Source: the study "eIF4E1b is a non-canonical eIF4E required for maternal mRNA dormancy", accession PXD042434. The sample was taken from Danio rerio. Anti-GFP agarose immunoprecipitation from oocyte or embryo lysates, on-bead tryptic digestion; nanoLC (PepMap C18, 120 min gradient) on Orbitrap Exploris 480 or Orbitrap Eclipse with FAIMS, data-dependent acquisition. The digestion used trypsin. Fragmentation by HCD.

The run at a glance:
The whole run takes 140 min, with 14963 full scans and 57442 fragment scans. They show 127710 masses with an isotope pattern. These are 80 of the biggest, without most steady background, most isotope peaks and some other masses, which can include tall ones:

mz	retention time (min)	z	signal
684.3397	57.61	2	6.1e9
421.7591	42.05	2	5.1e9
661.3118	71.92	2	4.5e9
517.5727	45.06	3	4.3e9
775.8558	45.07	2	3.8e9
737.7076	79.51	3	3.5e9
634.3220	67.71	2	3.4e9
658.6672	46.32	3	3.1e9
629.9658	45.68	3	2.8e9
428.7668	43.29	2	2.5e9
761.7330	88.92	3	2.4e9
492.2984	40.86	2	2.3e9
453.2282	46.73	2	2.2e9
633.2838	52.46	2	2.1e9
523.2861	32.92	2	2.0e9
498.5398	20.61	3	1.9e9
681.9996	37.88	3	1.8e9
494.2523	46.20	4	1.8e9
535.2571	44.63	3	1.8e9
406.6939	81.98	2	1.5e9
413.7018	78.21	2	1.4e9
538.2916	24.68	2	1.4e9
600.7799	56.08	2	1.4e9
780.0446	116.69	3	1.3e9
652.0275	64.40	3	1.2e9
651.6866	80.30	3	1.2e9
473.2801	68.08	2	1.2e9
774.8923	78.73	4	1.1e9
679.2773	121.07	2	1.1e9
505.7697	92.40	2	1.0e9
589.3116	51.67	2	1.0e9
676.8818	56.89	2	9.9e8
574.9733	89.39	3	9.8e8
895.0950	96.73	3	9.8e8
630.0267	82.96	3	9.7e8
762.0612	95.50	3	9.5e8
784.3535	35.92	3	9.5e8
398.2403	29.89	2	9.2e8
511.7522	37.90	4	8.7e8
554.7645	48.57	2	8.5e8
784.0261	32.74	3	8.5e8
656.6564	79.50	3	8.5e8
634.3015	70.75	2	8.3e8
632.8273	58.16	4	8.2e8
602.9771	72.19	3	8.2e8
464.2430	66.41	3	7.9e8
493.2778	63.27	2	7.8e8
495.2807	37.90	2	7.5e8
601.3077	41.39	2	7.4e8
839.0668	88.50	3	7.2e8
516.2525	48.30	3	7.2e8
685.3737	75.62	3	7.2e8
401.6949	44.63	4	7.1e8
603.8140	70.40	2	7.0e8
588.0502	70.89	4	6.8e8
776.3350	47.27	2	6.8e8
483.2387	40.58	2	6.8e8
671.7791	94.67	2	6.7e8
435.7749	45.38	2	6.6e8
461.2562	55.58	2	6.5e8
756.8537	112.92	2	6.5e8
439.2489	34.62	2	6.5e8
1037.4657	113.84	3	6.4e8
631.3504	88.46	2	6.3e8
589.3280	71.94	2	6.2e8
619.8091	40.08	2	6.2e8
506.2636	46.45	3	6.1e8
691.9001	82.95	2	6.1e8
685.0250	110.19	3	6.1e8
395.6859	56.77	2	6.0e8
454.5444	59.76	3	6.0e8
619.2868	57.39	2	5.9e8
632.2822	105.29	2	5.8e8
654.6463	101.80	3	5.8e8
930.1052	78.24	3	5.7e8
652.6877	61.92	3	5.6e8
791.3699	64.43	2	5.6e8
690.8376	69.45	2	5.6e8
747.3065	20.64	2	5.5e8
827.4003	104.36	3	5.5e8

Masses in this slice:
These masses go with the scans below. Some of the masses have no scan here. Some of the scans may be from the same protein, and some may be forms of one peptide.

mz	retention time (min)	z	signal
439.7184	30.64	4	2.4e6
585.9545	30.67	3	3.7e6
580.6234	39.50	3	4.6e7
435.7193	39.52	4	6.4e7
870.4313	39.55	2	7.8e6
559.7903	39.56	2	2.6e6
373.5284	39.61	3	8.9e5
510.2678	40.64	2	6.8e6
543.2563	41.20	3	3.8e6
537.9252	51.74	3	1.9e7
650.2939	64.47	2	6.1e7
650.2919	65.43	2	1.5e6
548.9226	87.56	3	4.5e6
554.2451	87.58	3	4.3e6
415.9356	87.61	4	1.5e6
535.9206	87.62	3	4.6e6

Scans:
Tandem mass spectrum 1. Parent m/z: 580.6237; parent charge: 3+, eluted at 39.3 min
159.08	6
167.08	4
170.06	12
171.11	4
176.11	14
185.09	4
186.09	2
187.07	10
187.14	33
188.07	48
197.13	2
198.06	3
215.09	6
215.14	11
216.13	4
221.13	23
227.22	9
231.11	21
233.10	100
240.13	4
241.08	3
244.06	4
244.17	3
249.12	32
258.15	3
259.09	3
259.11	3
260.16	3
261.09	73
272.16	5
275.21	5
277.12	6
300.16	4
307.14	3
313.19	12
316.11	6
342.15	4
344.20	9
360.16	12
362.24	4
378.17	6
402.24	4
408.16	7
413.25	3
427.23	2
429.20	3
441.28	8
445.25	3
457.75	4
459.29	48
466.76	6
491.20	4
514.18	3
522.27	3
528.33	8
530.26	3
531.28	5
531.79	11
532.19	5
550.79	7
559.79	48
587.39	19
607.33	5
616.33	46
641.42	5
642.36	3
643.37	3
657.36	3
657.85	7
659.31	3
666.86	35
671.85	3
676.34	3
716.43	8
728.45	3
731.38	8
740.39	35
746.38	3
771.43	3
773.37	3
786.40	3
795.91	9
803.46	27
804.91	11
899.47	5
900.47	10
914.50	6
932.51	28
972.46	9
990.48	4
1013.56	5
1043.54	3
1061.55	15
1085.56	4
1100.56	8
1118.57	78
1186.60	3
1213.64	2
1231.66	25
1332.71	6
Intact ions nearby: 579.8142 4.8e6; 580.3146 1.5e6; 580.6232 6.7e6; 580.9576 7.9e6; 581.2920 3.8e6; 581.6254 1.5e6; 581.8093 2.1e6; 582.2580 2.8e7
Proposed sequence: MEFTLGEESEKPSKK
Probability: 99%
Protein: Eukaryotic translation initiation factor 4 gamma 1a isoform X1 (eif4g1a, A0A8M3B020)
Annotated peaks: 275.21 [y2], 362.24 [y3], 459.29 [y4], 587.39 [y5], 716.43 [y6], 803.46 [y7], 402.24 [y7++], 932.51 [y8], 466.76 [y8++], 1061.55 [y9], 531.28 [y9++], 1118.57 [y10], 559.79 [y10++], 1231.66 [y11], 616.33 [y11++], 1332.71 [y12], 666.86 [y12++], 740.39 [y13++], 804.91 [y14++], 261.09 [b2], 408.16 [b3], 441.28 [y4-H2O], 914.50 [y8-H2O], 457.75 [y8-H2O++], 1043.54 [y9-H2O], 522.27 [y9-H2O++], 1100.56 [y10-H2O], 550.79 [y10-H2O++], 1213.64 [y11-H2O], 607.33 [y11-H2O++], 657.85 [y12-H2O++], 731.38 [y13-H2O++], 795.91 [y14-H2O++], 491.20 [b4-H2O], 233.10 [a2], 159.08 [int GE-CO], 167.08 [int PS-H2O], 171.11 [int LG], 185.09 [int PS], 187.07 [int GE], 187.14 [int TL-CO], 197.13 [int TL-H2O], 215.14 [int TL], 216.13 [int SK], 221.13 [int FT-CO], 231.11 [int FT-H2O], 240.13 [int EK-H2O], 241.08 [int EE-H2O], 249.12 [int FT], 258.15 [int EK], 259.09 [int EE], 259.11 [int EF-H2O], 272.16 [int TLG], 277.12 [int EF], 300.16 [int LGE], 313.19 [int KPS], 316.11 [int GEE], 360.16 [int EFT-H2O], 378.17 [int EFT], 429.20 [int LGEE]

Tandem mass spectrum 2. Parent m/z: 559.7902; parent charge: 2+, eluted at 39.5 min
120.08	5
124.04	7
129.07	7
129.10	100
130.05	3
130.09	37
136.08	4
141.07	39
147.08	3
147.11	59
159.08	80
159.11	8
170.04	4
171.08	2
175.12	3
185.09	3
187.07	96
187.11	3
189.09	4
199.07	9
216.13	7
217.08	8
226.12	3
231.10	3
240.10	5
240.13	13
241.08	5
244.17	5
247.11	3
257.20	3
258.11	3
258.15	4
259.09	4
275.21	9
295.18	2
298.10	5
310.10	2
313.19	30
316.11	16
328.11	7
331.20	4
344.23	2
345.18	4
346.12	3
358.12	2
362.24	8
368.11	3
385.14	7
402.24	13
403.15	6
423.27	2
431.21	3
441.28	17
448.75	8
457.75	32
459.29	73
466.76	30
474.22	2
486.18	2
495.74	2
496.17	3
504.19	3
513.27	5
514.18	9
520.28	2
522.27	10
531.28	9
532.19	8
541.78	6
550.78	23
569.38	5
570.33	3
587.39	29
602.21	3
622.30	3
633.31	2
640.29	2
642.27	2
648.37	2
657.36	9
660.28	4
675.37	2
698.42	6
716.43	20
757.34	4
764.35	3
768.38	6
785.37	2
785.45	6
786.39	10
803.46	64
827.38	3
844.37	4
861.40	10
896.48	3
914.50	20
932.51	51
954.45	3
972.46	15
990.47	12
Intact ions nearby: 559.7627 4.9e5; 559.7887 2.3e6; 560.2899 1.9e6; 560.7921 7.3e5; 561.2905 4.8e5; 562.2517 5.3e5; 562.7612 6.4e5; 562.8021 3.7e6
Relative to scan 1, this peptide measures about 621.28 Da lighter. Shared peaks include that scan's y4, y5, y6, y7, y7++, y8, y8++ and y9++.
Proposed sequence: GEESEKPSKK
Probability: 99%
Protein: Eukaryotic translation initiation factor 4 gamma 1a isoform X1 (eif4g1a, A0A8M3B020)
Annotated peaks: 147.11 [y1], 275.21 [y2], 362.24 [y3], 459.29 [y4], 587.39 [y5], 716.43 [y6], 803.46 [y7], 402.24 [y7++], 932.51 [y8], 466.76 [y8++], 531.28 [y9++], 187.07 [b2], 316.11 [b3], 403.15 [b4], 532.19 [b5], 660.28 [b6], 757.34 [b7], 844.37 [b8], 972.46 [b9], 129.10 [y1-H2O], 130.09 [y1-NH3], 257.20 [y2-H2O], 344.23 [y3-H2O], 441.28 [y4-H2O], 569.38 [y5-H2O], 698.42 [y6-H2O], 785.45 [y7-H2O], 914.50 [y8-H2O], 457.75 [y8-H2O++], 522.27 [y9-H2O++], 298.10 [b3-H2O], 385.14 [b4-H2O], 514.18 [b5-H2O], 642.27 [b6-H2O], 954.45 [b9-H2O], 159.08 [a2], 504.19 [a5], 550.78 [precursor-H2O++], 185.09 [int PS], 189.09 [int ES-CO], 199.07 [int ES-H2O], 216.13 [int SK], 217.08 [int ES], 231.10 [int EE-CO], 240.13 [int EK-H2O], 241.08 [int EE-H2O], 258.15 [int EK], 259.09 [int EE], 295.18 [int KPS-H2O], 313.19 [int KPS], 328.11 [int EES-H2O], 345.18 [int SEK], 346.12 [int EES], 474.22 [int ESEK]

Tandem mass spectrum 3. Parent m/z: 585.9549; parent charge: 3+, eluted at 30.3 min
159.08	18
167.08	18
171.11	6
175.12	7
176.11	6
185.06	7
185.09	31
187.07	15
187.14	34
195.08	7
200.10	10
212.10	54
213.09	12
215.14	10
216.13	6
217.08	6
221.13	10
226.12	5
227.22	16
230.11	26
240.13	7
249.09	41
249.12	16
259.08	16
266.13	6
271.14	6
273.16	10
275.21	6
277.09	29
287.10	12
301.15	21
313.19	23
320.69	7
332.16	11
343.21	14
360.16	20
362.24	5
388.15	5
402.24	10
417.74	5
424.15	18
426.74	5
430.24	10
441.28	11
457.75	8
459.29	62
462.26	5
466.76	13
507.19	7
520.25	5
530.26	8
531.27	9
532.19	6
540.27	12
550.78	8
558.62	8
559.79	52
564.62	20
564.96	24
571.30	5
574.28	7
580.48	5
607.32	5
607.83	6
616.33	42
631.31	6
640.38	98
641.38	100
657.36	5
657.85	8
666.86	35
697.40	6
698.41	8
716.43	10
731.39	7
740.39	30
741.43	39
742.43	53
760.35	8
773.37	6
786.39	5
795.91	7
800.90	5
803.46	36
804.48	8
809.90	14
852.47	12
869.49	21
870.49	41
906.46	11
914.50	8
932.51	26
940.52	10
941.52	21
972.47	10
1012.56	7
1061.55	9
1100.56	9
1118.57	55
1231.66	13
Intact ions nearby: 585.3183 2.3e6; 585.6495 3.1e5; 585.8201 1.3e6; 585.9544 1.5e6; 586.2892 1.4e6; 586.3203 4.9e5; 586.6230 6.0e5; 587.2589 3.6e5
Against scan 1, this peptide measures about 15.99 Da heavier. Shared peaks include scan 1's y9, y9++, y10, y10++, y11, y11++, y12++ and y13++. Shifted by that mass: that scan's b2 to 277.09, b3 to 424.15.
Proposed sequence: M(ox)EFTLGEESEKPSKK
Probability: 99%
Protein: Eukaryotic translation initiation factor 4 gamma 1a isoform X1 (eif4g1a, A0A8M3B020)
Annotated peaks: 275.21 [y2], 362.24 [y3], 459.29 [y4], 716.43 [y6], 803.46 [y7], 402.24 [y7++], 932.51 [y8], 466.76 [y8++], 1061.55 [y9], 531.27 [y9++], 1118.57 [y10], 559.79 [y10++], 1231.66 [y11], 616.33 [y11++], 666.86 [y12++], 740.39 [y13++], 277.09 [b2], 424.15 [b3], 441.28 [y4-H2O], 914.50 [y8-H2O], 457.75 [y8-H2O++], 1100.56 [y10-H2O], 550.78 [y10-H2O++], 607.32 [y11-H2O++], 657.85 [y12-H2O++], 731.39 [y13-H2O++], 795.91 [y14-H2O++], 213.09 [b2-CH4SO], 259.08 [b2-H2O], 360.16 [b3-CH4SO], 507.19 [b4-H2O], 631.31 [b6-CH4SO], 760.35 [b7-CH4SO], 249.09 [a2], 564.62 [precursor-CH4SO+++], 313.19 [int KPS], 564.96 [precursor-CH4SO+++ isotope], 607.83 [y11-H2O++ isotope]
Likely interfering peptide: ASAAQTPLSPAR [z=2] - 159.08 [b2], 175.12 [y1], 230.11 [b3], 301.15 [b4], 343.21 [y3], 430.24 [y4], 530.26 [b6], 640.38 [y6], 741.43 [y7], 869.49 [y8], 940.52 [y9]

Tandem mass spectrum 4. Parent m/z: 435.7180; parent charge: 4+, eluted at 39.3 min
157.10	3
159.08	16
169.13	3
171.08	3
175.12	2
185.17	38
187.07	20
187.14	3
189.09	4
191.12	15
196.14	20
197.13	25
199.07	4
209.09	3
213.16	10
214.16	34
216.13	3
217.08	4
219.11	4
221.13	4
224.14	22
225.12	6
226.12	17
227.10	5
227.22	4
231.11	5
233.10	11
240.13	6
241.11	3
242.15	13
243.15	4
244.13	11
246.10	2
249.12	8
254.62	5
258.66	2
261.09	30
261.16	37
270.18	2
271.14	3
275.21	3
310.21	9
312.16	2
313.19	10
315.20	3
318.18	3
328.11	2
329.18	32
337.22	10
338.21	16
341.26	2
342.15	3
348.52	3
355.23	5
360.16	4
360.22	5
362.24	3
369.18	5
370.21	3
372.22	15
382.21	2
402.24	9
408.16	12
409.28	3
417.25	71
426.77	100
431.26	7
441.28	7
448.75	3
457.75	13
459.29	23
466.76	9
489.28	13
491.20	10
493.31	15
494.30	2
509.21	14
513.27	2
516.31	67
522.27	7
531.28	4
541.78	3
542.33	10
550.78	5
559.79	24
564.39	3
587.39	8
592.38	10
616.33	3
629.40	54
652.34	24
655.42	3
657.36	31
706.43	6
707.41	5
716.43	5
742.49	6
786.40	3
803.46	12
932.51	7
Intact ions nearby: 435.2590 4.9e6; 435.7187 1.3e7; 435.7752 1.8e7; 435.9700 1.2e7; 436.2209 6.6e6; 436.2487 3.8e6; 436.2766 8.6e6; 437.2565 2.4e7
The same neutral mass as scan 1, at another charge and at about the same time. The peaks in common include scan 1's y6, y7, y7++, y8, y8++, y9++, y10++ and y11++.
Proposed sequence: MEFTLGEESEKPSKK
Probability: 99%
Protein: Eukaryotic translation initiation factor 4 gamma 1a isoform X1 (eif4g1a, A0A8M3B020)
Annotated peaks: 275.21 [y2], 362.24 [y3], 459.29 [y4], 587.39 [y5], 716.43 [y6], 803.46 [y7], 402.24 [y7++], 932.51 [y8], 466.76 [y8++], 531.28 [y9++], 559.79 [y10++], 616.33 [y11++], 261.09 [b2], 408.16 [b3], 509.21 [b4], 441.28 [y4-H2O], 457.75 [y8-H2O++], 522.27 [y9-H2O++], 550.78 [y10-H2O++], 491.20 [b4-H2O], 233.10 [a2]
Likely interfering peptide: QLIVGVNK [z=2] - 242.15 [b2], 261.16 [y2], 355.23 [b3], 360.22 [y3], 417.25 [y4], 516.31 [y5], 629.40 [y6], 742.49 [y7]

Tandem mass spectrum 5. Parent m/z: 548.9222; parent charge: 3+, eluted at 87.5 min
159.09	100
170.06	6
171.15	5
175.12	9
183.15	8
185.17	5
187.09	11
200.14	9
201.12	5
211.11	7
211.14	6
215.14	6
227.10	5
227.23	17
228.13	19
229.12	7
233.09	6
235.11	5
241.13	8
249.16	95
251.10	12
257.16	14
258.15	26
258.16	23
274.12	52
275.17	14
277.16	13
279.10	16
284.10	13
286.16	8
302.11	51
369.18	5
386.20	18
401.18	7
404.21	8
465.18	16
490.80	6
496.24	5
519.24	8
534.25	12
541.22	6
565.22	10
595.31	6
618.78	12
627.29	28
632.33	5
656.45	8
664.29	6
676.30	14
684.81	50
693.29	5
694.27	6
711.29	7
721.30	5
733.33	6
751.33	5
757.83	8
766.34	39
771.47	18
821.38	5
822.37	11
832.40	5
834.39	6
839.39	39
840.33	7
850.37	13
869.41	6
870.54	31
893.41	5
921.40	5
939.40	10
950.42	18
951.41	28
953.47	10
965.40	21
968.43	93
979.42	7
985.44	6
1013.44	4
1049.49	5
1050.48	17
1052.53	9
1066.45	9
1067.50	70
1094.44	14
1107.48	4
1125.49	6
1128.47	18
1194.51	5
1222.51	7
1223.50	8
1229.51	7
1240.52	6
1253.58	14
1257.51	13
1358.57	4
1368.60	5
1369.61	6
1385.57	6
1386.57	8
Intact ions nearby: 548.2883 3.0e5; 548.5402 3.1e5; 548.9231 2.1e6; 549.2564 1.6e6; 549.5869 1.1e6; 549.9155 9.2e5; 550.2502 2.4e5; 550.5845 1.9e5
Proposed sequence: IYDWVEANLDEQK, carrying a sodium ion in place of a proton (+21.982 Da) at an undetermined site
Probability: 90%
Protein: Eukaryotic translation initiation factor 4 gamma 1a isoform X1 (eif4g1a, A0A8M3B020)
Annotated peaks: 275.17 [y2], 404.21 [y3], 519.24 [y4], 632.33 [y5], 968.43 [y8], 1067.50 [y9], 534.25 [y9++], 1253.58 [y10], 627.29 [y10++], 1368.60 [y11], 684.81 [y11++], 766.34 [y12++], 277.16 [b2], 1013.44 [b8], 257.16 [y2-H2O], 258.15 [y2-NH3], 386.20 [y3-H2O], 950.42 [y8-H2O], 951.41 [y8-NH3], 1049.49 [y9-H2O], 1050.48 [y9-NH3], 618.78 [y10-NH3++], 676.30 [y11-NH3++], 757.83 [y12-NH3++], 249.16 [a2], 985.44 [a8], 200.14 [int NL-CO], 201.12 [int LD-CO], 228.13 [int NL], 229.12 [int LD], 251.10 [int VE(na)], 258.16 [int WV-CO], 274.12 [int DW-CO], 279.10 [int YD], 286.16 [int WV], 302.11 [int DW], 401.18 [int DWV], 465.18 [int YDW], 159.09 [imm(W)], 1369.61 [y11 isotope]

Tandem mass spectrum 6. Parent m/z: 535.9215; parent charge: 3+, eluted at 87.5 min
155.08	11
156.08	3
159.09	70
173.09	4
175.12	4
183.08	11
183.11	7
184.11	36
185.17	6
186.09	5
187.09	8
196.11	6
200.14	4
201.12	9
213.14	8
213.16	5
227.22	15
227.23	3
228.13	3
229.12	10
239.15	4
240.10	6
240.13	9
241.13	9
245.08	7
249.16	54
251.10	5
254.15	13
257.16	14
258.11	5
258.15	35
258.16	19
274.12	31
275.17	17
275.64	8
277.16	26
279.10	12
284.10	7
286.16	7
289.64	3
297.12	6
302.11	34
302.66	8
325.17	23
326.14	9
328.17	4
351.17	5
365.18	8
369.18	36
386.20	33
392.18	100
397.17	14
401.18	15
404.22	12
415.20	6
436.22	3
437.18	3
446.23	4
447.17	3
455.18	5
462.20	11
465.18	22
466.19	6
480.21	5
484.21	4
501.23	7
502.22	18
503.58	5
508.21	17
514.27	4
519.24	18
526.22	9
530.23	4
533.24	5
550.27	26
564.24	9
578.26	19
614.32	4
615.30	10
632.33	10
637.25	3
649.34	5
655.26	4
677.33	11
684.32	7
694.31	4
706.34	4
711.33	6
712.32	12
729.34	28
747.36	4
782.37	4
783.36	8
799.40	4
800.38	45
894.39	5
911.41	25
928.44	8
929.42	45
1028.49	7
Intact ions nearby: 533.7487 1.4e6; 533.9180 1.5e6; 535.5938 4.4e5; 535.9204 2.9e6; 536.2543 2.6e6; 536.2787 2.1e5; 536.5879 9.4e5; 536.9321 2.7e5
Compared with scan 5, the neutral mass is about 39.00 Da lighter. Shared peaks include scan 5's b2, y2, y3, y4 and y5. Shifted by that mass: scan 5's y8 to 929.42, y9 to 1028.49.
Proposed sequence: IYDWVEAN(-nh3)LDEQK
Probability: 75%
Protein: Eukaryotic translation initiation factor 4 gamma 1a isoform X1 (eif4g1a, A0A8M3B020), if the peptide is right
Annotated peaks: 275.17 [y2], 404.22 [y3], 519.24 [y4], 632.33 [y5], 729.34 [y6], 800.38 [y7], 929.42 [y8], 1028.49 [y9], 277.16 [b2], 392.18 [b3], 578.26 [b4], 677.33 [b5], 257.16 [y2-H2O], 258.15 [y2-NH3], 386.20 [y3-H2O], 501.23 [y4-H2O], 502.22 [y4-NH3], 614.32 [y5-H2O], 615.30 [y5-NH3], 711.33 [y6-H2O], 712.32 [y6-NH3], 782.37 [y7-H2O], 783.36 [y7-NH3], 911.41 [y8-H2O], 249.16 [a2], 550.27 [a4], 649.34 [a5], 201.12 [int VE-CO], 229.12 [int VE], 240.10 [int EQ-H2O], 245.08 [int DE], 251.10 [int YD-CO], 258.11 [int EQ], 258.16 [int WV-CO], 274.12 [int DW-CO], 279.10 [int YD], 286.16 [int WV], 302.11 [int DW], 326.14 [int N(-nh3)LD], 397.17 [int VEAN(-nh3)], 401.18 [int DWV], 415.20 [int WVE], 455.18 [int N(-nh3)LDE], 465.18 [int YDW], 530.23 [int DWVE], 564.24 [int YDWV], 159.09 [imm(W)]

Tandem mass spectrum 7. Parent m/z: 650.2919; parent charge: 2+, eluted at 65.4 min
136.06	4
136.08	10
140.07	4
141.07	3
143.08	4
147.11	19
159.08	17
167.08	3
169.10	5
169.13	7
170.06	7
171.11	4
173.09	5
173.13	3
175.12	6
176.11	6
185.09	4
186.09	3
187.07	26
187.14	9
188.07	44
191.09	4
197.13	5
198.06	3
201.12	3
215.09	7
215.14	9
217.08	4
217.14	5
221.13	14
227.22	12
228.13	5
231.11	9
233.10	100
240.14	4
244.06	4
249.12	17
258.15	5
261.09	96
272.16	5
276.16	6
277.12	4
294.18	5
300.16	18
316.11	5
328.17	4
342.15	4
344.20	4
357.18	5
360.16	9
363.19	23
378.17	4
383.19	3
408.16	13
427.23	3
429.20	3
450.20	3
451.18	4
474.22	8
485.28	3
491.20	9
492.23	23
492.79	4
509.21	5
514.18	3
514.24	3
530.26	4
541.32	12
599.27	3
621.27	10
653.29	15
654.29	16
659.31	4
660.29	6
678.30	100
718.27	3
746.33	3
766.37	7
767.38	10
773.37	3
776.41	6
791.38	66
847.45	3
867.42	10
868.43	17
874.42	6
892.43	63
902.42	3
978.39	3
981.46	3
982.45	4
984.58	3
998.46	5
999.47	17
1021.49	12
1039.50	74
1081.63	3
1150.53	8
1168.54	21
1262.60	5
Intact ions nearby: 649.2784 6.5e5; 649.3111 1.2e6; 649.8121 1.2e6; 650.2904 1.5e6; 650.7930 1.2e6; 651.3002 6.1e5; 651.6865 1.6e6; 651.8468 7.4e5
Relative to scan 4, the neutral mass is about 440.27 Da lighter. Recurring here: that scan's b2, b3 and b4. Shifted by that mass: scan 4's y5 to 147.11 (y1 here), y6 to 276.16 (y2 here), y7 to 363.19 (y3 here), y8 to 492.23 (y4 here).
Proposed sequence: MEFTLGEESEK
Probability: 99%
Protein: Eukaryotic translation initiation factor 4 gamma 1a isoform X1 (eif4g1a, A0A8M3B020)
Annotated peaks: 147.11 [y1], 276.16 [y2], 363.19 [y3], 492.23 [y4], 621.27 [y5], 678.30 [y6], 791.38 [y7], 892.43 [y8], 1039.50 [y9], 1168.54 [y10], 261.09 [b2], 408.16 [b3], 509.21 [b4], 258.15 [y2-H2O], 474.22 [y4-H2O], 660.29 [y6-H2O], 773.37 [y7-H2O], 874.42 [y8-H2O], 1021.49 [y9-H2O], 1150.53 [y10-H2O], 491.20 [b4-H2O], 233.10 [a2], 159.08 [int GE-CO], 171.11 [int LG], 187.07 [int GE], 187.14 [int TL-CO], 197.13 [int TL-H2O], 215.14 [int TL], 217.08 [int ES], 221.13 [int FT-CO], 231.11 [int FT-H2O], 249.12 [int FT], 272.16 [int TLG], 277.12 [int EF], 300.16 [int LGE], 316.11 [int GEE], 360.16 [int EFT-H2O], 378.17 [int EFT], 429.20 [int LGEE]

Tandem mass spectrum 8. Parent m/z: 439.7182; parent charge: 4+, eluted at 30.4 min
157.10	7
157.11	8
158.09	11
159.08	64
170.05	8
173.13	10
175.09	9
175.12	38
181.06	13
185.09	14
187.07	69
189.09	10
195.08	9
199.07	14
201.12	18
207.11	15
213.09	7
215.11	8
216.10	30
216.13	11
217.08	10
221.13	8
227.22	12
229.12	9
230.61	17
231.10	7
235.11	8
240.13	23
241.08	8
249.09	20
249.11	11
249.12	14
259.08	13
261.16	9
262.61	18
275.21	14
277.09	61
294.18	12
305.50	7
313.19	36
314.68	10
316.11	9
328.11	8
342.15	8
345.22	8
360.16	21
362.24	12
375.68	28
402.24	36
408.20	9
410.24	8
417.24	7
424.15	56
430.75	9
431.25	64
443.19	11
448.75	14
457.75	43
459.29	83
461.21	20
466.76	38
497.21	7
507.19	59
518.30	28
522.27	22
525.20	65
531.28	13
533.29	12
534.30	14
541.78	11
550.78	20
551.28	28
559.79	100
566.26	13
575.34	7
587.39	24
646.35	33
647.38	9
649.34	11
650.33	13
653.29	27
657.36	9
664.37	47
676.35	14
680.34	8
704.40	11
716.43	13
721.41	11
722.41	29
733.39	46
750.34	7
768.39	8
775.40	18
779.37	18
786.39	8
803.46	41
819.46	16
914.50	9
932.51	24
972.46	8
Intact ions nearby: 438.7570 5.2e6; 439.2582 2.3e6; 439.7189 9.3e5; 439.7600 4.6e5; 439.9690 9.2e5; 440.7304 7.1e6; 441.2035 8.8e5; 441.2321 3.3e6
The same neutral mass as scan 3, in a different charge state and at about the same time. Recurring here: scan 3's y4, y6, y7, y7++, y8, y8++, y9++ and y10++.
Proposed sequence: M(ox)EFTLGEESEKPSKK
Probability: 99%
Protein: Eukaryotic translation initiation factor 4 gamma 1a isoform X1 (eif4g1a, A0A8M3B020)
Annotated peaks: 275.21 [y2], 362.24 [y3], 459.29 [y4], 587.39 [y5], 716.43 [y6], 803.46 [y7], 402.24 [y7++], 932.51 [y8], 466.76 [y8++], 531.28 [y9++], 559.79 [y10++], 277.09 [b2], 424.15 [b3], 525.20 [b4], 914.50 [y8-H2O], 457.75 [y8-H2O++], 522.27 [y9-H2O++], 550.78 [y10-H2O++], 213.09 [b2-CH4SO], 259.08 [b2-H2O], 360.16 [b3-CH4SO], 461.21 [b4-CH4SO], 507.19 [b4-H2O], 249.09 [a2], 497.21 [a4], 313.19 [int KPS], 316.11 [int GEE]

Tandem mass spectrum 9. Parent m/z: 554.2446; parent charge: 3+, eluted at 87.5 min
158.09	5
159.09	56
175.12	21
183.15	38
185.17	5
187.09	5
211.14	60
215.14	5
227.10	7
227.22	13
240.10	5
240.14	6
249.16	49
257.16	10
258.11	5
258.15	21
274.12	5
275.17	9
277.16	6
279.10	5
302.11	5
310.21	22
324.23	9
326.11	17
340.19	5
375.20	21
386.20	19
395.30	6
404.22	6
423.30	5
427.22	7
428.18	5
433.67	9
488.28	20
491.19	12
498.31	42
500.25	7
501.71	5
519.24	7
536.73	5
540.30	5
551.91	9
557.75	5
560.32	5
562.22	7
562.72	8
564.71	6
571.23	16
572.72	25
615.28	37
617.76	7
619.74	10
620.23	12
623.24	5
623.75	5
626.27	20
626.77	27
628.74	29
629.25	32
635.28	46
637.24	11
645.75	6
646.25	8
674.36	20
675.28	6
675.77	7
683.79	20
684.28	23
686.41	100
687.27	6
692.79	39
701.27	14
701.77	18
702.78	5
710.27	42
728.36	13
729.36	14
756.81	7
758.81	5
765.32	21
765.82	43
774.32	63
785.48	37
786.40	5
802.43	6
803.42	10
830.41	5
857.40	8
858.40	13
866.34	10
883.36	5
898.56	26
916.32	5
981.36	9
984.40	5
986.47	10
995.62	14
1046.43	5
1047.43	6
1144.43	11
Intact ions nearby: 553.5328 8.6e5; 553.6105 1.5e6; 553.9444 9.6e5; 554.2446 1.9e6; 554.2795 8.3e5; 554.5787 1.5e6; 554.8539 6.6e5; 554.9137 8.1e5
Compared with scan 5, the neutral mass is about 15.97 Da heavier. Shared peaks include scan 5's b2, y2 and y3. Moved by the same mass, divided by the ion's charge: scan 5's y8 to 984.40, y10++ to 635.28, y11++ to 692.79, y12++ to 774.32.
Proposed sequence: IYDWVEANLDEQK + a calcium ion in place of two protons (+37.947 Da) (site open)
Probability: 90%
Protein: Eukaryotic translation initiation factor 4 gamma 1a isoform X1 (eif4g1a, A0A8M3B020)
Annotated peaks: 275.17 [y2], 404.22 [y3], 279.10 [y4++], 428.18 [y7++], 984.40 [y8], 635.28 [y10++], 692.79 [y11++], 774.32 [y12++], 277.16 [b2], 257.16 [y2-H2O], 258.15 [y2-NH3], 386.20 [y3-H2O], 626.27 [y10-H2O++], 626.77 [y10-NH3++], 683.79 [y11-H2O++], 684.28 [y11-NH3++], 765.32 [y12-H2O++], 765.82 [y12-NH3++], 249.16 [a2], 159.09 [imm(W)]

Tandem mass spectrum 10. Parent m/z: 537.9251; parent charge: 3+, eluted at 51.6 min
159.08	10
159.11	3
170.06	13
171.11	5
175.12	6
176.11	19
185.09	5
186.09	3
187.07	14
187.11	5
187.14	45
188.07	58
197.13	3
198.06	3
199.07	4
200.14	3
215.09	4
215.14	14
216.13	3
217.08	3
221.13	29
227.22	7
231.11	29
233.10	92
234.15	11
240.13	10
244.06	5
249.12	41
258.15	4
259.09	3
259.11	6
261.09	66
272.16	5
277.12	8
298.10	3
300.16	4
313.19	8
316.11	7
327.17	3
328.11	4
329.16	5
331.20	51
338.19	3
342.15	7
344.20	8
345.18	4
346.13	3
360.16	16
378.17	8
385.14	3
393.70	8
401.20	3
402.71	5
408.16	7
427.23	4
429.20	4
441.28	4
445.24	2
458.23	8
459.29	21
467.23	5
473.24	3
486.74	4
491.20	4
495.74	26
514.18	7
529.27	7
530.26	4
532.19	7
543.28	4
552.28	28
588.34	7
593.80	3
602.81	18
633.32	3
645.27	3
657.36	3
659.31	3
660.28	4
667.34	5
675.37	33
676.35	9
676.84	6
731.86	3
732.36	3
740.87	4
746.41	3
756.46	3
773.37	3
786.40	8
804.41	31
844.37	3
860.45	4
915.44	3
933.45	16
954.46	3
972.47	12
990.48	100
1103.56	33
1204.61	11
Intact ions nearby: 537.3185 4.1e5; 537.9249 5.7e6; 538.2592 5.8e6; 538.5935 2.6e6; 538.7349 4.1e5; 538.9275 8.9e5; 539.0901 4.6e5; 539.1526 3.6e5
Against scan 4, this peptide measures about 128.09 Da lighter. Recurring here: scan 4's b2 and b3. Shifted by that mass: that scan's y3 to 234.15 (y2 here), y4 to 331.20 (y3 here), y5 to 459.29 (y4 here), y6 to 588.34 (y5 here), y7 to 675.37 (y6 here).
Proposed sequence: MEFTLGEESEKPSK
Probability: 99%
Protein: Eukaryotic translation initiation factor 4 gamma 1a isoform X1 (eif4g1a, A0A8M3B020)
Annotated peaks: 234.15 [y2], 331.20 [y3], 459.29 [y4], 588.34 [y5], 675.37 [y6], 338.19 [y6++], 804.41 [y7], 402.71 [y7++], 933.45 [y8], 467.23 [y8++], 990.48 [y9], 495.74 [y9++], 1103.56 [y10], 552.28 [y10++], 1204.61 [y11], 602.81 [y11++], 740.87 [y13++], 261.09 [b2], 408.16 [b3], 216.13 [y2-H2O], 313.19 [y3-H2O], 441.28 [y4-H2O], 657.36 [y6-H2O], 786.40 [y7-H2O], 393.70 [y7-H2O++], 915.44 [y8-H2O], 458.23 [y8-H2O++], 972.47 [y9-H2O], 486.74 [y9-H2O++], 543.28 [y10-H2O++], 593.80 [y11-H2O++], 667.34 [y12-H2O++], 731.86 [y13-H2O++], 491.20 [b4-H2O], 233.10 [a2], 159.08 [int GE-CO], 171.11 [int LG], 185.09 [int PS], 187.07 [int GE], 187.14 [int TL-CO], 197.13 [int TL-H2O], 199.07 [int ES-H2O], 215.14 [int TL], 217.08 [int ES], 221.13 [int FT-CO], 231.11 [int FT-H2O], 240.13 [int EK-H2O], 249.12 [int FT], 258.15 [int EK], 259.09 [int EE], 259.11 [int EF-H2O], 272.16 [int TLG], 277.12 [int EF], 298.10 [int GEE-H2O], 300.16 [int LGE], 316.11 [int GEE], 327.17 [int SEK-H2O], 328.11 [int EES-H2O], 345.18 [int SEK], 346.13 [int EES], 360.16 [int EFT-H2O], 378.17 [int EFT], 401.20 [int TLGE], 429.20 [int LGEE], 732.36 [y13-H2O++ isotope]

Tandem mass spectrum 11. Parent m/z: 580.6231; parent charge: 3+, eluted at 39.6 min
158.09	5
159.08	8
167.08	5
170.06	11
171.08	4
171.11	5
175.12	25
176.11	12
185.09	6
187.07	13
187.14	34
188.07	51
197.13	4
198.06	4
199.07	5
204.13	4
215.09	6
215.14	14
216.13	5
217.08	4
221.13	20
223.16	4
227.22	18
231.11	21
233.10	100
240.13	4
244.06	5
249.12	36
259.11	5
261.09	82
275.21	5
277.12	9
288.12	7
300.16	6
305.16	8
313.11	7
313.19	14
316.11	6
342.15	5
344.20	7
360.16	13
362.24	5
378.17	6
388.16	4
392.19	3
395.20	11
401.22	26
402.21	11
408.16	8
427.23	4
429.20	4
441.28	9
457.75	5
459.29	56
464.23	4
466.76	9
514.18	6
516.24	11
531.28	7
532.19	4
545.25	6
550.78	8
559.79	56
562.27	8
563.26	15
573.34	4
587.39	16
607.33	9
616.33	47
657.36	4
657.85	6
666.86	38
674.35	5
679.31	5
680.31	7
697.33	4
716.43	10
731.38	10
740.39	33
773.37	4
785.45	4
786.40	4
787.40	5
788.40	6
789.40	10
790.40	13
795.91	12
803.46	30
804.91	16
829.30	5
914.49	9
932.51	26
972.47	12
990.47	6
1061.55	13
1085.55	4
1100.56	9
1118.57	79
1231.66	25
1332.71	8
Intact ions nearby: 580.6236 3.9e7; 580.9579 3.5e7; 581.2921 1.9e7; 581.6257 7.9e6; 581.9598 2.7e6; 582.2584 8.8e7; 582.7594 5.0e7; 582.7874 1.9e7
The same precursor as scan 1 and at about the same time. Recurring here: scan 1's y10, y10++, y11, y11++, y12, y12++, y13++ and y14++.
Proposed sequence: MEFTLGEESEKPSKK
Probability: 99%
Protein: Eukaryotic translation initiation factor 4 gamma 1a isoform X1 (eif4g1a, A0A8M3B020)
Annotated peaks: 275.21 [y2], 362.24 [y3], 459.29 [y4], 587.39 [y5], 716.43 [y6], 803.46 [y7], 932.51 [y8], 466.76 [y8++], 1061.55 [y9], 531.28 [y9++], 1118.57 [y10], 559.79 [y10++], 1231.66 [y11], 616.33 [y11++], 1332.71 [y12], 666.86 [y12++], 740.39 [y13++], 804.91 [y14++], 261.09 [b2], 408.16 [b3], 441.28 [y4-H2O], 785.45 [y7-H2O], 914.49 [y8-H2O], 457.75 [y8-H2O++], 1100.56 [y10-H2O], 550.78 [y10-H2O++], 607.33 [y11-H2O++], 657.85 [y12-H2O++], 731.38 [y13-H2O++], 795.91 [y14-H2O++], 233.10 [a2], 159.08 [int GE-CO], 167.08 [int PS-H2O], 171.11 [int LG], 185.09 [int PS], 187.07 [int GE], 187.14 [int TL-CO], 197.13 [int TL-H2O], 199.07 [int ES-H2O], 215.14 [int TL], 216.13 [int SK], 217.08 [int ES], 221.13 [int FT-CO], 231.11 [int FT-H2O], 249.12 [int FT], 259.11 [int EF-H2O], 277.12 [int EF], 300.16 [int LGE], 313.19 [int KPS], 316.11 [int GEE], 360.16 [int EFT-H2O], 378.17 [int EFT], 429.20 [int LGEE]

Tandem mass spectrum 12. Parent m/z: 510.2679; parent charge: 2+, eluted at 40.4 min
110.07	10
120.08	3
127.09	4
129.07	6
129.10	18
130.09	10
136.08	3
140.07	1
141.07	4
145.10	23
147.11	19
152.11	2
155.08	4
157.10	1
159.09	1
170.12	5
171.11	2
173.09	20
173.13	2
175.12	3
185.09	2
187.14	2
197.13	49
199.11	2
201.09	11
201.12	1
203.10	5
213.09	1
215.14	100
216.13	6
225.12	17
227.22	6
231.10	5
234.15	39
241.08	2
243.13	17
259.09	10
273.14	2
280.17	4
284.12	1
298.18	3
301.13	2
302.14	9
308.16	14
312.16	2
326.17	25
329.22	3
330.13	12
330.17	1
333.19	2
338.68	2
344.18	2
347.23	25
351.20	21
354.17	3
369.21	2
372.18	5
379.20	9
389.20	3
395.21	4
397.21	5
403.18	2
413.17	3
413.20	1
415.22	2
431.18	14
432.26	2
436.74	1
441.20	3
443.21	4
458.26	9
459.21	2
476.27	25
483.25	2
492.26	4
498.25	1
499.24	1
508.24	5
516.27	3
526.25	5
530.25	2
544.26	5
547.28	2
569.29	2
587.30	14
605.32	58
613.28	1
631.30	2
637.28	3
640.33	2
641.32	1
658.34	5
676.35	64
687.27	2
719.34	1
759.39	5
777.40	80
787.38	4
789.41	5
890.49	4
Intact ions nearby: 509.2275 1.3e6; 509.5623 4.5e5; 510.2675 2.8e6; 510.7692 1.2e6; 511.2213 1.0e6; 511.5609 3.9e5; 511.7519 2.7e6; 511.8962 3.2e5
Proposed sequence: ELTAEELSK
Probability: 99%
Protein: Eukaryotic translation initiation factor 4 gamma 1a isoform X1 (eif4g1a, A0A8M3B020)
Annotated peaks: 147.11 [y1], 234.15 [y2], 347.23 [y3], 476.27 [y4], 605.32 [y5], 676.35 [y6], 338.68 [y6++], 777.40 [y7], 389.20 [y7++], 890.49 [y8], 243.13 [b2], 344.18 [b3], 415.22 [b4], 544.26 [b5], 129.10 [y1-H2O], 130.09 [y1-NH3], 216.13 [y2-H2O], 329.22 [y3-H2O], 458.26 [y4-H2O], 587.30 [y5-H2O], 658.34 [y6-H2O], 330.17 [y6-NH3++], 759.39 [y7-H2O], 436.74 [y8-H2O++], 225.12 [b2-H2O], 326.17 [b3-H2O], 397.21 [b4-H2O], 526.25 [b5-H2O], 215.14 [a2], 516.27 [a5], 145.10 [int TA-CO], 155.08 [int TA-H2O], 173.09 [int TA], 173.13 [int LS-CO], 201.09 [int AE], 201.12 [int LS], 231.10 [int EE-CO], 241.08 [int EE-H2O], 259.09 [int EE], 284.12 [int TAE-H2O], 302.14 [int TAE], 330.13 [int AEE], 354.17 [int EEL-H2O], 372.18 [int EEL], 431.18 [int TAEE], 443.21 [int AEEL], 459.21 [int EELS]

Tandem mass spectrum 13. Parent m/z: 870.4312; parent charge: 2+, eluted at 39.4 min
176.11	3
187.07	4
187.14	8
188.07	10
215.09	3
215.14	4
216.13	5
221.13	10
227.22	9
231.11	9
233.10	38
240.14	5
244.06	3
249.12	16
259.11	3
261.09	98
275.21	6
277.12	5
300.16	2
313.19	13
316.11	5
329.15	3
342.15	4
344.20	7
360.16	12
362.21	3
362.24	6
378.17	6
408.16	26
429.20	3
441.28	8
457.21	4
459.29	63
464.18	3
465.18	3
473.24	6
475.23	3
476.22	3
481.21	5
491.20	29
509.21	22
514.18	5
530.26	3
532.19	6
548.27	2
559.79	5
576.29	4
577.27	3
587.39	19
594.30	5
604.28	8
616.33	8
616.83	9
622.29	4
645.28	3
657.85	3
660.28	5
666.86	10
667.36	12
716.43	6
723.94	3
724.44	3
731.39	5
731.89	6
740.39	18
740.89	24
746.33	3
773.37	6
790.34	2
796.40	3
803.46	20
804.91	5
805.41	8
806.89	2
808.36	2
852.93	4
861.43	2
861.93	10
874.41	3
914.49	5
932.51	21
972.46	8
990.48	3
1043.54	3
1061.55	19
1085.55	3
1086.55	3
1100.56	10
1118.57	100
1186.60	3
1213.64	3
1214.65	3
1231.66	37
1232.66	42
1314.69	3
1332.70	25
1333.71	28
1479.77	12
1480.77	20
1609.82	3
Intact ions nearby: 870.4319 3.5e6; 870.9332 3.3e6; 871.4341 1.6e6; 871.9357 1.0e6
Same neutral mass as scan 11, at another charge and at about the same time. Shared peaks include that scan's y10, y10++, y11, y11++, y12, y12++, y13++ and y14++.
Proposed sequence: MEFTLGEESEKPSKK
Probability: 99%
Protein: Eukaryotic translation initiation factor 4 gamma 1a isoform X1 (eif4g1a, A0A8M3B020)
Annotated peaks: 275.21 [y2], 362.24 [y3], 459.29 [y4], 587.39 [y5], 716.43 [y6], 803.46 [y7], 932.51 [y8], 1061.55 [y9], 1118.57 [y10], 559.79 [y10++], 1231.66 [y11], 616.33 [y11++], 1332.70 [y12], 666.86 [y12++], 1479.77 [y13], 740.39 [y13++], 804.91 [y14++], 261.09 [b2], 408.16 [b3], 509.21 [b4], 622.29 [b5], 808.36 [b7], 441.28 [y4-H2O], 914.49 [y8-H2O], 1043.54 [y9-H2O], 1100.56 [y10-H2O], 1213.64 [y11-H2O], 1314.69 [y12-H2O], 657.85 [y12-H2O++], 731.39 [y13-H2O++], 796.40 [y14-NH3++], 491.20 [b4-H2O], 604.28 [b5-H2O], 790.34 [b7-H2O], 233.10 [a2], 481.21 [a4], 594.30 [a5], 861.43 [precursor-H2O++], 187.07 [int GE], 187.14 [int TL-CO], 215.14 [int TL], 216.13 [int SK], 221.13 [int FT-CO], 231.11 [int FT-H2O], 249.12 [int FT], 259.11 [int EF-H2O], 277.12 [int EF], 300.16 [int LGE], 313.19 [int KPS], 316.11 [int GEE], 344.20 [int FTL-H2O], 360.16 [int EFT-H2O], 362.21 [int FTL], 378.17 [int EFT], 429.20 [int LGEE], 616.83 [y11++ isotope], 667.36 [y12++ isotope], 731.89 [y13-H2O++ isotope], 740.89 [y13++ isotope], 805.41 [y14++ isotope], 1214.65 [y11-H2O isotope], 1232.66 [y11 isotope], 1333.71 [y12 isotope], 1480.77 [y13 isotope]

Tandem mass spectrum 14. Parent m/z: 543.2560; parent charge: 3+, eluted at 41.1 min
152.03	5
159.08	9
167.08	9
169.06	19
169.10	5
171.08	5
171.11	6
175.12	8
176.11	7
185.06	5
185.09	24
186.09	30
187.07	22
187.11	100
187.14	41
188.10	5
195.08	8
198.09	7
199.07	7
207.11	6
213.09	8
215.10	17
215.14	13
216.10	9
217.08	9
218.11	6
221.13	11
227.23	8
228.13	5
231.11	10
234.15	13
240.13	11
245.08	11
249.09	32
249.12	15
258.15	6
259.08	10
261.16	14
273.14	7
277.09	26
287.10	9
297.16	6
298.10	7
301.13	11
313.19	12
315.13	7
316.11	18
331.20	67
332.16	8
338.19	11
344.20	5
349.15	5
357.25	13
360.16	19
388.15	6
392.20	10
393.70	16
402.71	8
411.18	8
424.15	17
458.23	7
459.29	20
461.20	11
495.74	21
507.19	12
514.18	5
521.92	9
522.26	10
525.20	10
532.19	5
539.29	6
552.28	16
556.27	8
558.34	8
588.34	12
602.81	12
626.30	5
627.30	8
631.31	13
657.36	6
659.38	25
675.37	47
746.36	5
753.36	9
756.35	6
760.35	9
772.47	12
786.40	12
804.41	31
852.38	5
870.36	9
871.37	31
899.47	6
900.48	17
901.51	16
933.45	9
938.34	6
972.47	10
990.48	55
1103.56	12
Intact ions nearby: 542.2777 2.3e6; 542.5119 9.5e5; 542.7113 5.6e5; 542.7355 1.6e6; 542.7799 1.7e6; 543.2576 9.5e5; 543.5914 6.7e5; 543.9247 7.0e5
Relative to scan 10, this peptide measures about 15.99 Da heavier. The peaks in common include scan 10's y7, y7++, y8, y9, y9++, y10, y10++ and y11++. Shifted by that mass: scan 10's b2 to 277.09, b3 to 424.15.
Proposed sequence: M(ox)EFTLGEESEKPSK
Probability: 99%
Protein: Eukaryotic translation initiation factor 4 gamma 1a isoform X1 (eif4g1a, A0A8M3B020)
Annotated peaks: 234.15 [y2], 331.20 [y3], 459.29 [y4], 588.34 [y5], 675.37 [y6], 338.19 [y6++], 804.41 [y7], 402.71 [y7++], 933.45 [y8], 990.48 [y9], 495.74 [y9++], 1103.56 [y10], 552.28 [y10++], 602.81 [y11++], 277.09 [b2], 424.15 [b3], 525.20 [b4], 313.19 [y3-H2O], 657.36 [y6-H2O], 786.40 [y7-H2O], 393.70 [y7-H2O++], 458.23 [y8-H2O++], 972.47 [y9-H2O], 213.09 [b2-CH4SO], 259.08 [b2-H2O], 360.16 [b3-CH4SO], 461.20 [b4-CH4SO], 507.19 [b4-H2O], 631.31 [b6-CH4SO], 760.35 [b7-CH4SO], 249.09 [a2], 521.92 [precursor-CH4SO+++], 298.10 [int GEE-H2O], 316.11 [int GEE], 522.26 [precursor-CH4SO+++ isotope]
Likely interfering peptide: GQEITALQAR [z=2] - 175.12 [y1], 186.09 [b2], 315.13 [b3], 558.34 [y5], 659.38 [y6], 772.47 [y7], 901.51 [y8]

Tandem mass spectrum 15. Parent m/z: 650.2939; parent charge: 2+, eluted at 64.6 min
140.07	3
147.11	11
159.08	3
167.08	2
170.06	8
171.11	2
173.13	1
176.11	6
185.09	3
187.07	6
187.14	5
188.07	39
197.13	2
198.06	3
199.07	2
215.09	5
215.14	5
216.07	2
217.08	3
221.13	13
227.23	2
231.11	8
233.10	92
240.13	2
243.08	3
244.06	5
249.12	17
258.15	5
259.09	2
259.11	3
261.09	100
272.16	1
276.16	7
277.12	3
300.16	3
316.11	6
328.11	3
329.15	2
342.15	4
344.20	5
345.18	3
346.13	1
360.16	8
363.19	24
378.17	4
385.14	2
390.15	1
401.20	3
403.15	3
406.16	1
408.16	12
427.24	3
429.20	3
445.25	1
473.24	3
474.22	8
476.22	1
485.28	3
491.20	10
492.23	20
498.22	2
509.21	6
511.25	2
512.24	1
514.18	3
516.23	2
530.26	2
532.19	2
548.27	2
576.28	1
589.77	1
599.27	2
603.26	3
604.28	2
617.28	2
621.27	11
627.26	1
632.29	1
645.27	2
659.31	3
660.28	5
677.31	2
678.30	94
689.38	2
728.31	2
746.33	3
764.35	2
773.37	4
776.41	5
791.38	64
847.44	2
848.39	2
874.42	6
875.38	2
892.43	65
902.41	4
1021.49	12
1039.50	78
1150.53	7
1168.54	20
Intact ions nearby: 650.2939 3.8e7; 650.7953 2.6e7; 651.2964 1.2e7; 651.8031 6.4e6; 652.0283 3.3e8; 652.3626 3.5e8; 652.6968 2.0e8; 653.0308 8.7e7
Same precursor as scan 7. The peaks in common include scan 7's y3, y4, y5, y6, y7, y8, y9 and y10.
Proposed sequence: MEFTLGEESEK
Probability: 99%
Protein: Eukaryotic translation initiation factor 4 gamma 1a isoform X1 (eif4g1a, A0A8M3B020)
Annotated peaks: 147.11 [y1], 276.16 [y2], 363.19 [y3], 492.23 [y4], 621.27 [y5], 678.30 [y6], 791.38 [y7], 892.43 [y8], 1039.50 [y9], 1168.54 [y10], 261.09 [b2], 408.16 [b3], 509.21 [b4], 258.15 [y2-H2O], 345.18 [y3-H2O], 474.22 [y4-H2O], 603.26 [y5-H2O], 660.28 [y6-H2O], 773.37 [y7-H2O], 874.42 [y8-H2O], 1021.49 [y9-H2O], 511.25 [y9-H2O++], 1150.53 [y10-H2O], 243.08 [b2-H2O], 390.15 [b3-H2O], 491.20 [b4-H2O], 604.28 [b5-H2O], 233.10 [a2], 159.08 [int GE-CO], 171.11 [int LG], 187.07 [int GE], 187.14 [int TL-CO], 197.13 [int TL-H2O], 199.07 [int ES-H2O], 215.14 [int TL], 217.08 [int ES], 221.13 [int FT-CO], 231.11 [int FT-H2O], 249.12 [int FT], 259.09 [int EE], 259.11 [int EF-H2O], 272.16 [int TLG], 277.12 [int EF], 300.16 [int LGE], 316.11 [int GEE], 328.11 [int EES-H2O], 346.13 [int EES], 360.16 [int EFT-H2O], 378.17 [int EFT], 401.20 [int TLGE], 403.15 [int GEES], 429.20 [int LGEE]

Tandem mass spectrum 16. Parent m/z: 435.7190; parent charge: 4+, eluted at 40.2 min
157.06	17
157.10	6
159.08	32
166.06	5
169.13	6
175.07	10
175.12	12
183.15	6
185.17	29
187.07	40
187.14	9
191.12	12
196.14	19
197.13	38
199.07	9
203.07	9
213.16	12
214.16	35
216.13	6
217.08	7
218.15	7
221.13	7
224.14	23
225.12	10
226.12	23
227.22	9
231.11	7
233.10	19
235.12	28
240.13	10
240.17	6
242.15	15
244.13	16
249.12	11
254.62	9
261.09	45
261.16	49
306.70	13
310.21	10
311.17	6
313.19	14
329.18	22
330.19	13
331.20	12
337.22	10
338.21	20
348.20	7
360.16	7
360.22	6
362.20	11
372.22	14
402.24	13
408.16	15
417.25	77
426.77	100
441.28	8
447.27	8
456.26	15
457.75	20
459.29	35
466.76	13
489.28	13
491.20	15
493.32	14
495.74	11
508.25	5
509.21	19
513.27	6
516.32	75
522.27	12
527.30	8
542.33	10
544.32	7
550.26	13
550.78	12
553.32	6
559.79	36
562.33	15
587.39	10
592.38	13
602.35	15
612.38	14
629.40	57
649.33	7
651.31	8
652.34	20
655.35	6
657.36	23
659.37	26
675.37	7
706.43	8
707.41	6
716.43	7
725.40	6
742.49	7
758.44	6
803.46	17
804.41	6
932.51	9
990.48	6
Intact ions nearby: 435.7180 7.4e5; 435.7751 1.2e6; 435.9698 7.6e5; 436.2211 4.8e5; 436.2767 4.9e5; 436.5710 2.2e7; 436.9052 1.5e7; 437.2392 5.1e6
Same neutral mass as scan 11, in a different charge state. The peaks in common include scan 11's b3, y4, y5, y6, y7, y8, y8++ and y10++.
Proposed sequence: MEFTLGEESEKPSKK
Probability: 99%
Protein: Eukaryotic translation initiation factor 4 gamma 1a isoform X1 (eif4g1a, A0A8M3B020)
Annotated peaks: 459.29 [y4], 587.39 [y5], 716.43 [y6], 803.46 [y7], 402.24 [y7++], 932.51 [y8], 466.76 [y8++], 559.79 [y10++], 261.09 [b2], 408.16 [b3], 509.21 [b4], 441.28 [y4-H2O], 457.75 [y8-H2O++], 522.27 [y9-H2O++], 550.78 [y10-H2O++], 491.20 [b4-H2O], 233.10 [a2]
Likely interfering peptide: SDPHIVPSITNK [z=3] - 203.07 [b2], 261.16 [y2], 362.20 [y3], 550.26 [b5], 649.33 [b6], 659.37 [y6], 758.44 [y7]

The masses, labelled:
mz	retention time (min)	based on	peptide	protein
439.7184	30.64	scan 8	M(ox)EFTLGEESEKPSKK	eif4g1a
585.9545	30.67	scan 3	M(ox)EFTLGEESEKPSKK	eif4g1a
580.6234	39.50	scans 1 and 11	MEFTLGEESEKPSKK	eif4g1a
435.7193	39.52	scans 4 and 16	MEFTLGEESEKPSKK	eif4g1a
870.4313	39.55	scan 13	MEFTLGEESEKPSKK	eif4g1a
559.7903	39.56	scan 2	GEESEKPSKK	eif4g1a
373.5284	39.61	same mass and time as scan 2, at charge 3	GEESEKPSKK	eif4g1a
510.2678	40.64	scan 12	ELTAEELSK	eif4g1a
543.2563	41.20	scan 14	M(ox)EFTLGEESEKPSK	eif4g1a
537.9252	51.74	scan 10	MEFTLGEESEKPSK	eif4g1a
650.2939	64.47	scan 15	MEFTLGEESEK	eif4g1a
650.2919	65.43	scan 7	MEFTLGEESEK	eif4g1a
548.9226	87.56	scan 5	IYDWVEANLDEQK, carrying a sodium ion in place of a proton (+21.982 Da) at an undetermined site	eif4g1a
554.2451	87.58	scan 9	IYDWVEANLDEQK + a calcium ion in place of two protons (+37.947 Da) (site open)	eif4g1a
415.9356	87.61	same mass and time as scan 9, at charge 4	IYDWVEANLDEQK, carrying a calcium ion in place of two protons (+37.947 Da) at an undetermined site	eif4g1a
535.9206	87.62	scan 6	IYDWVEAN(-nh3)LDEQK (uncertain)	eif4g1a, if the peptide is right

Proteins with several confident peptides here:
- Scans 1, 2, 3, 4, 5, 7, 8, 9, 10, 11, 12, 13, 14, 15 and 16: 6 peptides of Eukaryotic translation initiation factor 4 gamma 1a isoform X1 (eif4g1a, A0A8M3B020). These scans cover residues 1463-1486 and 1501-1513 of its 1640 residues. Scan 6 may belong here too.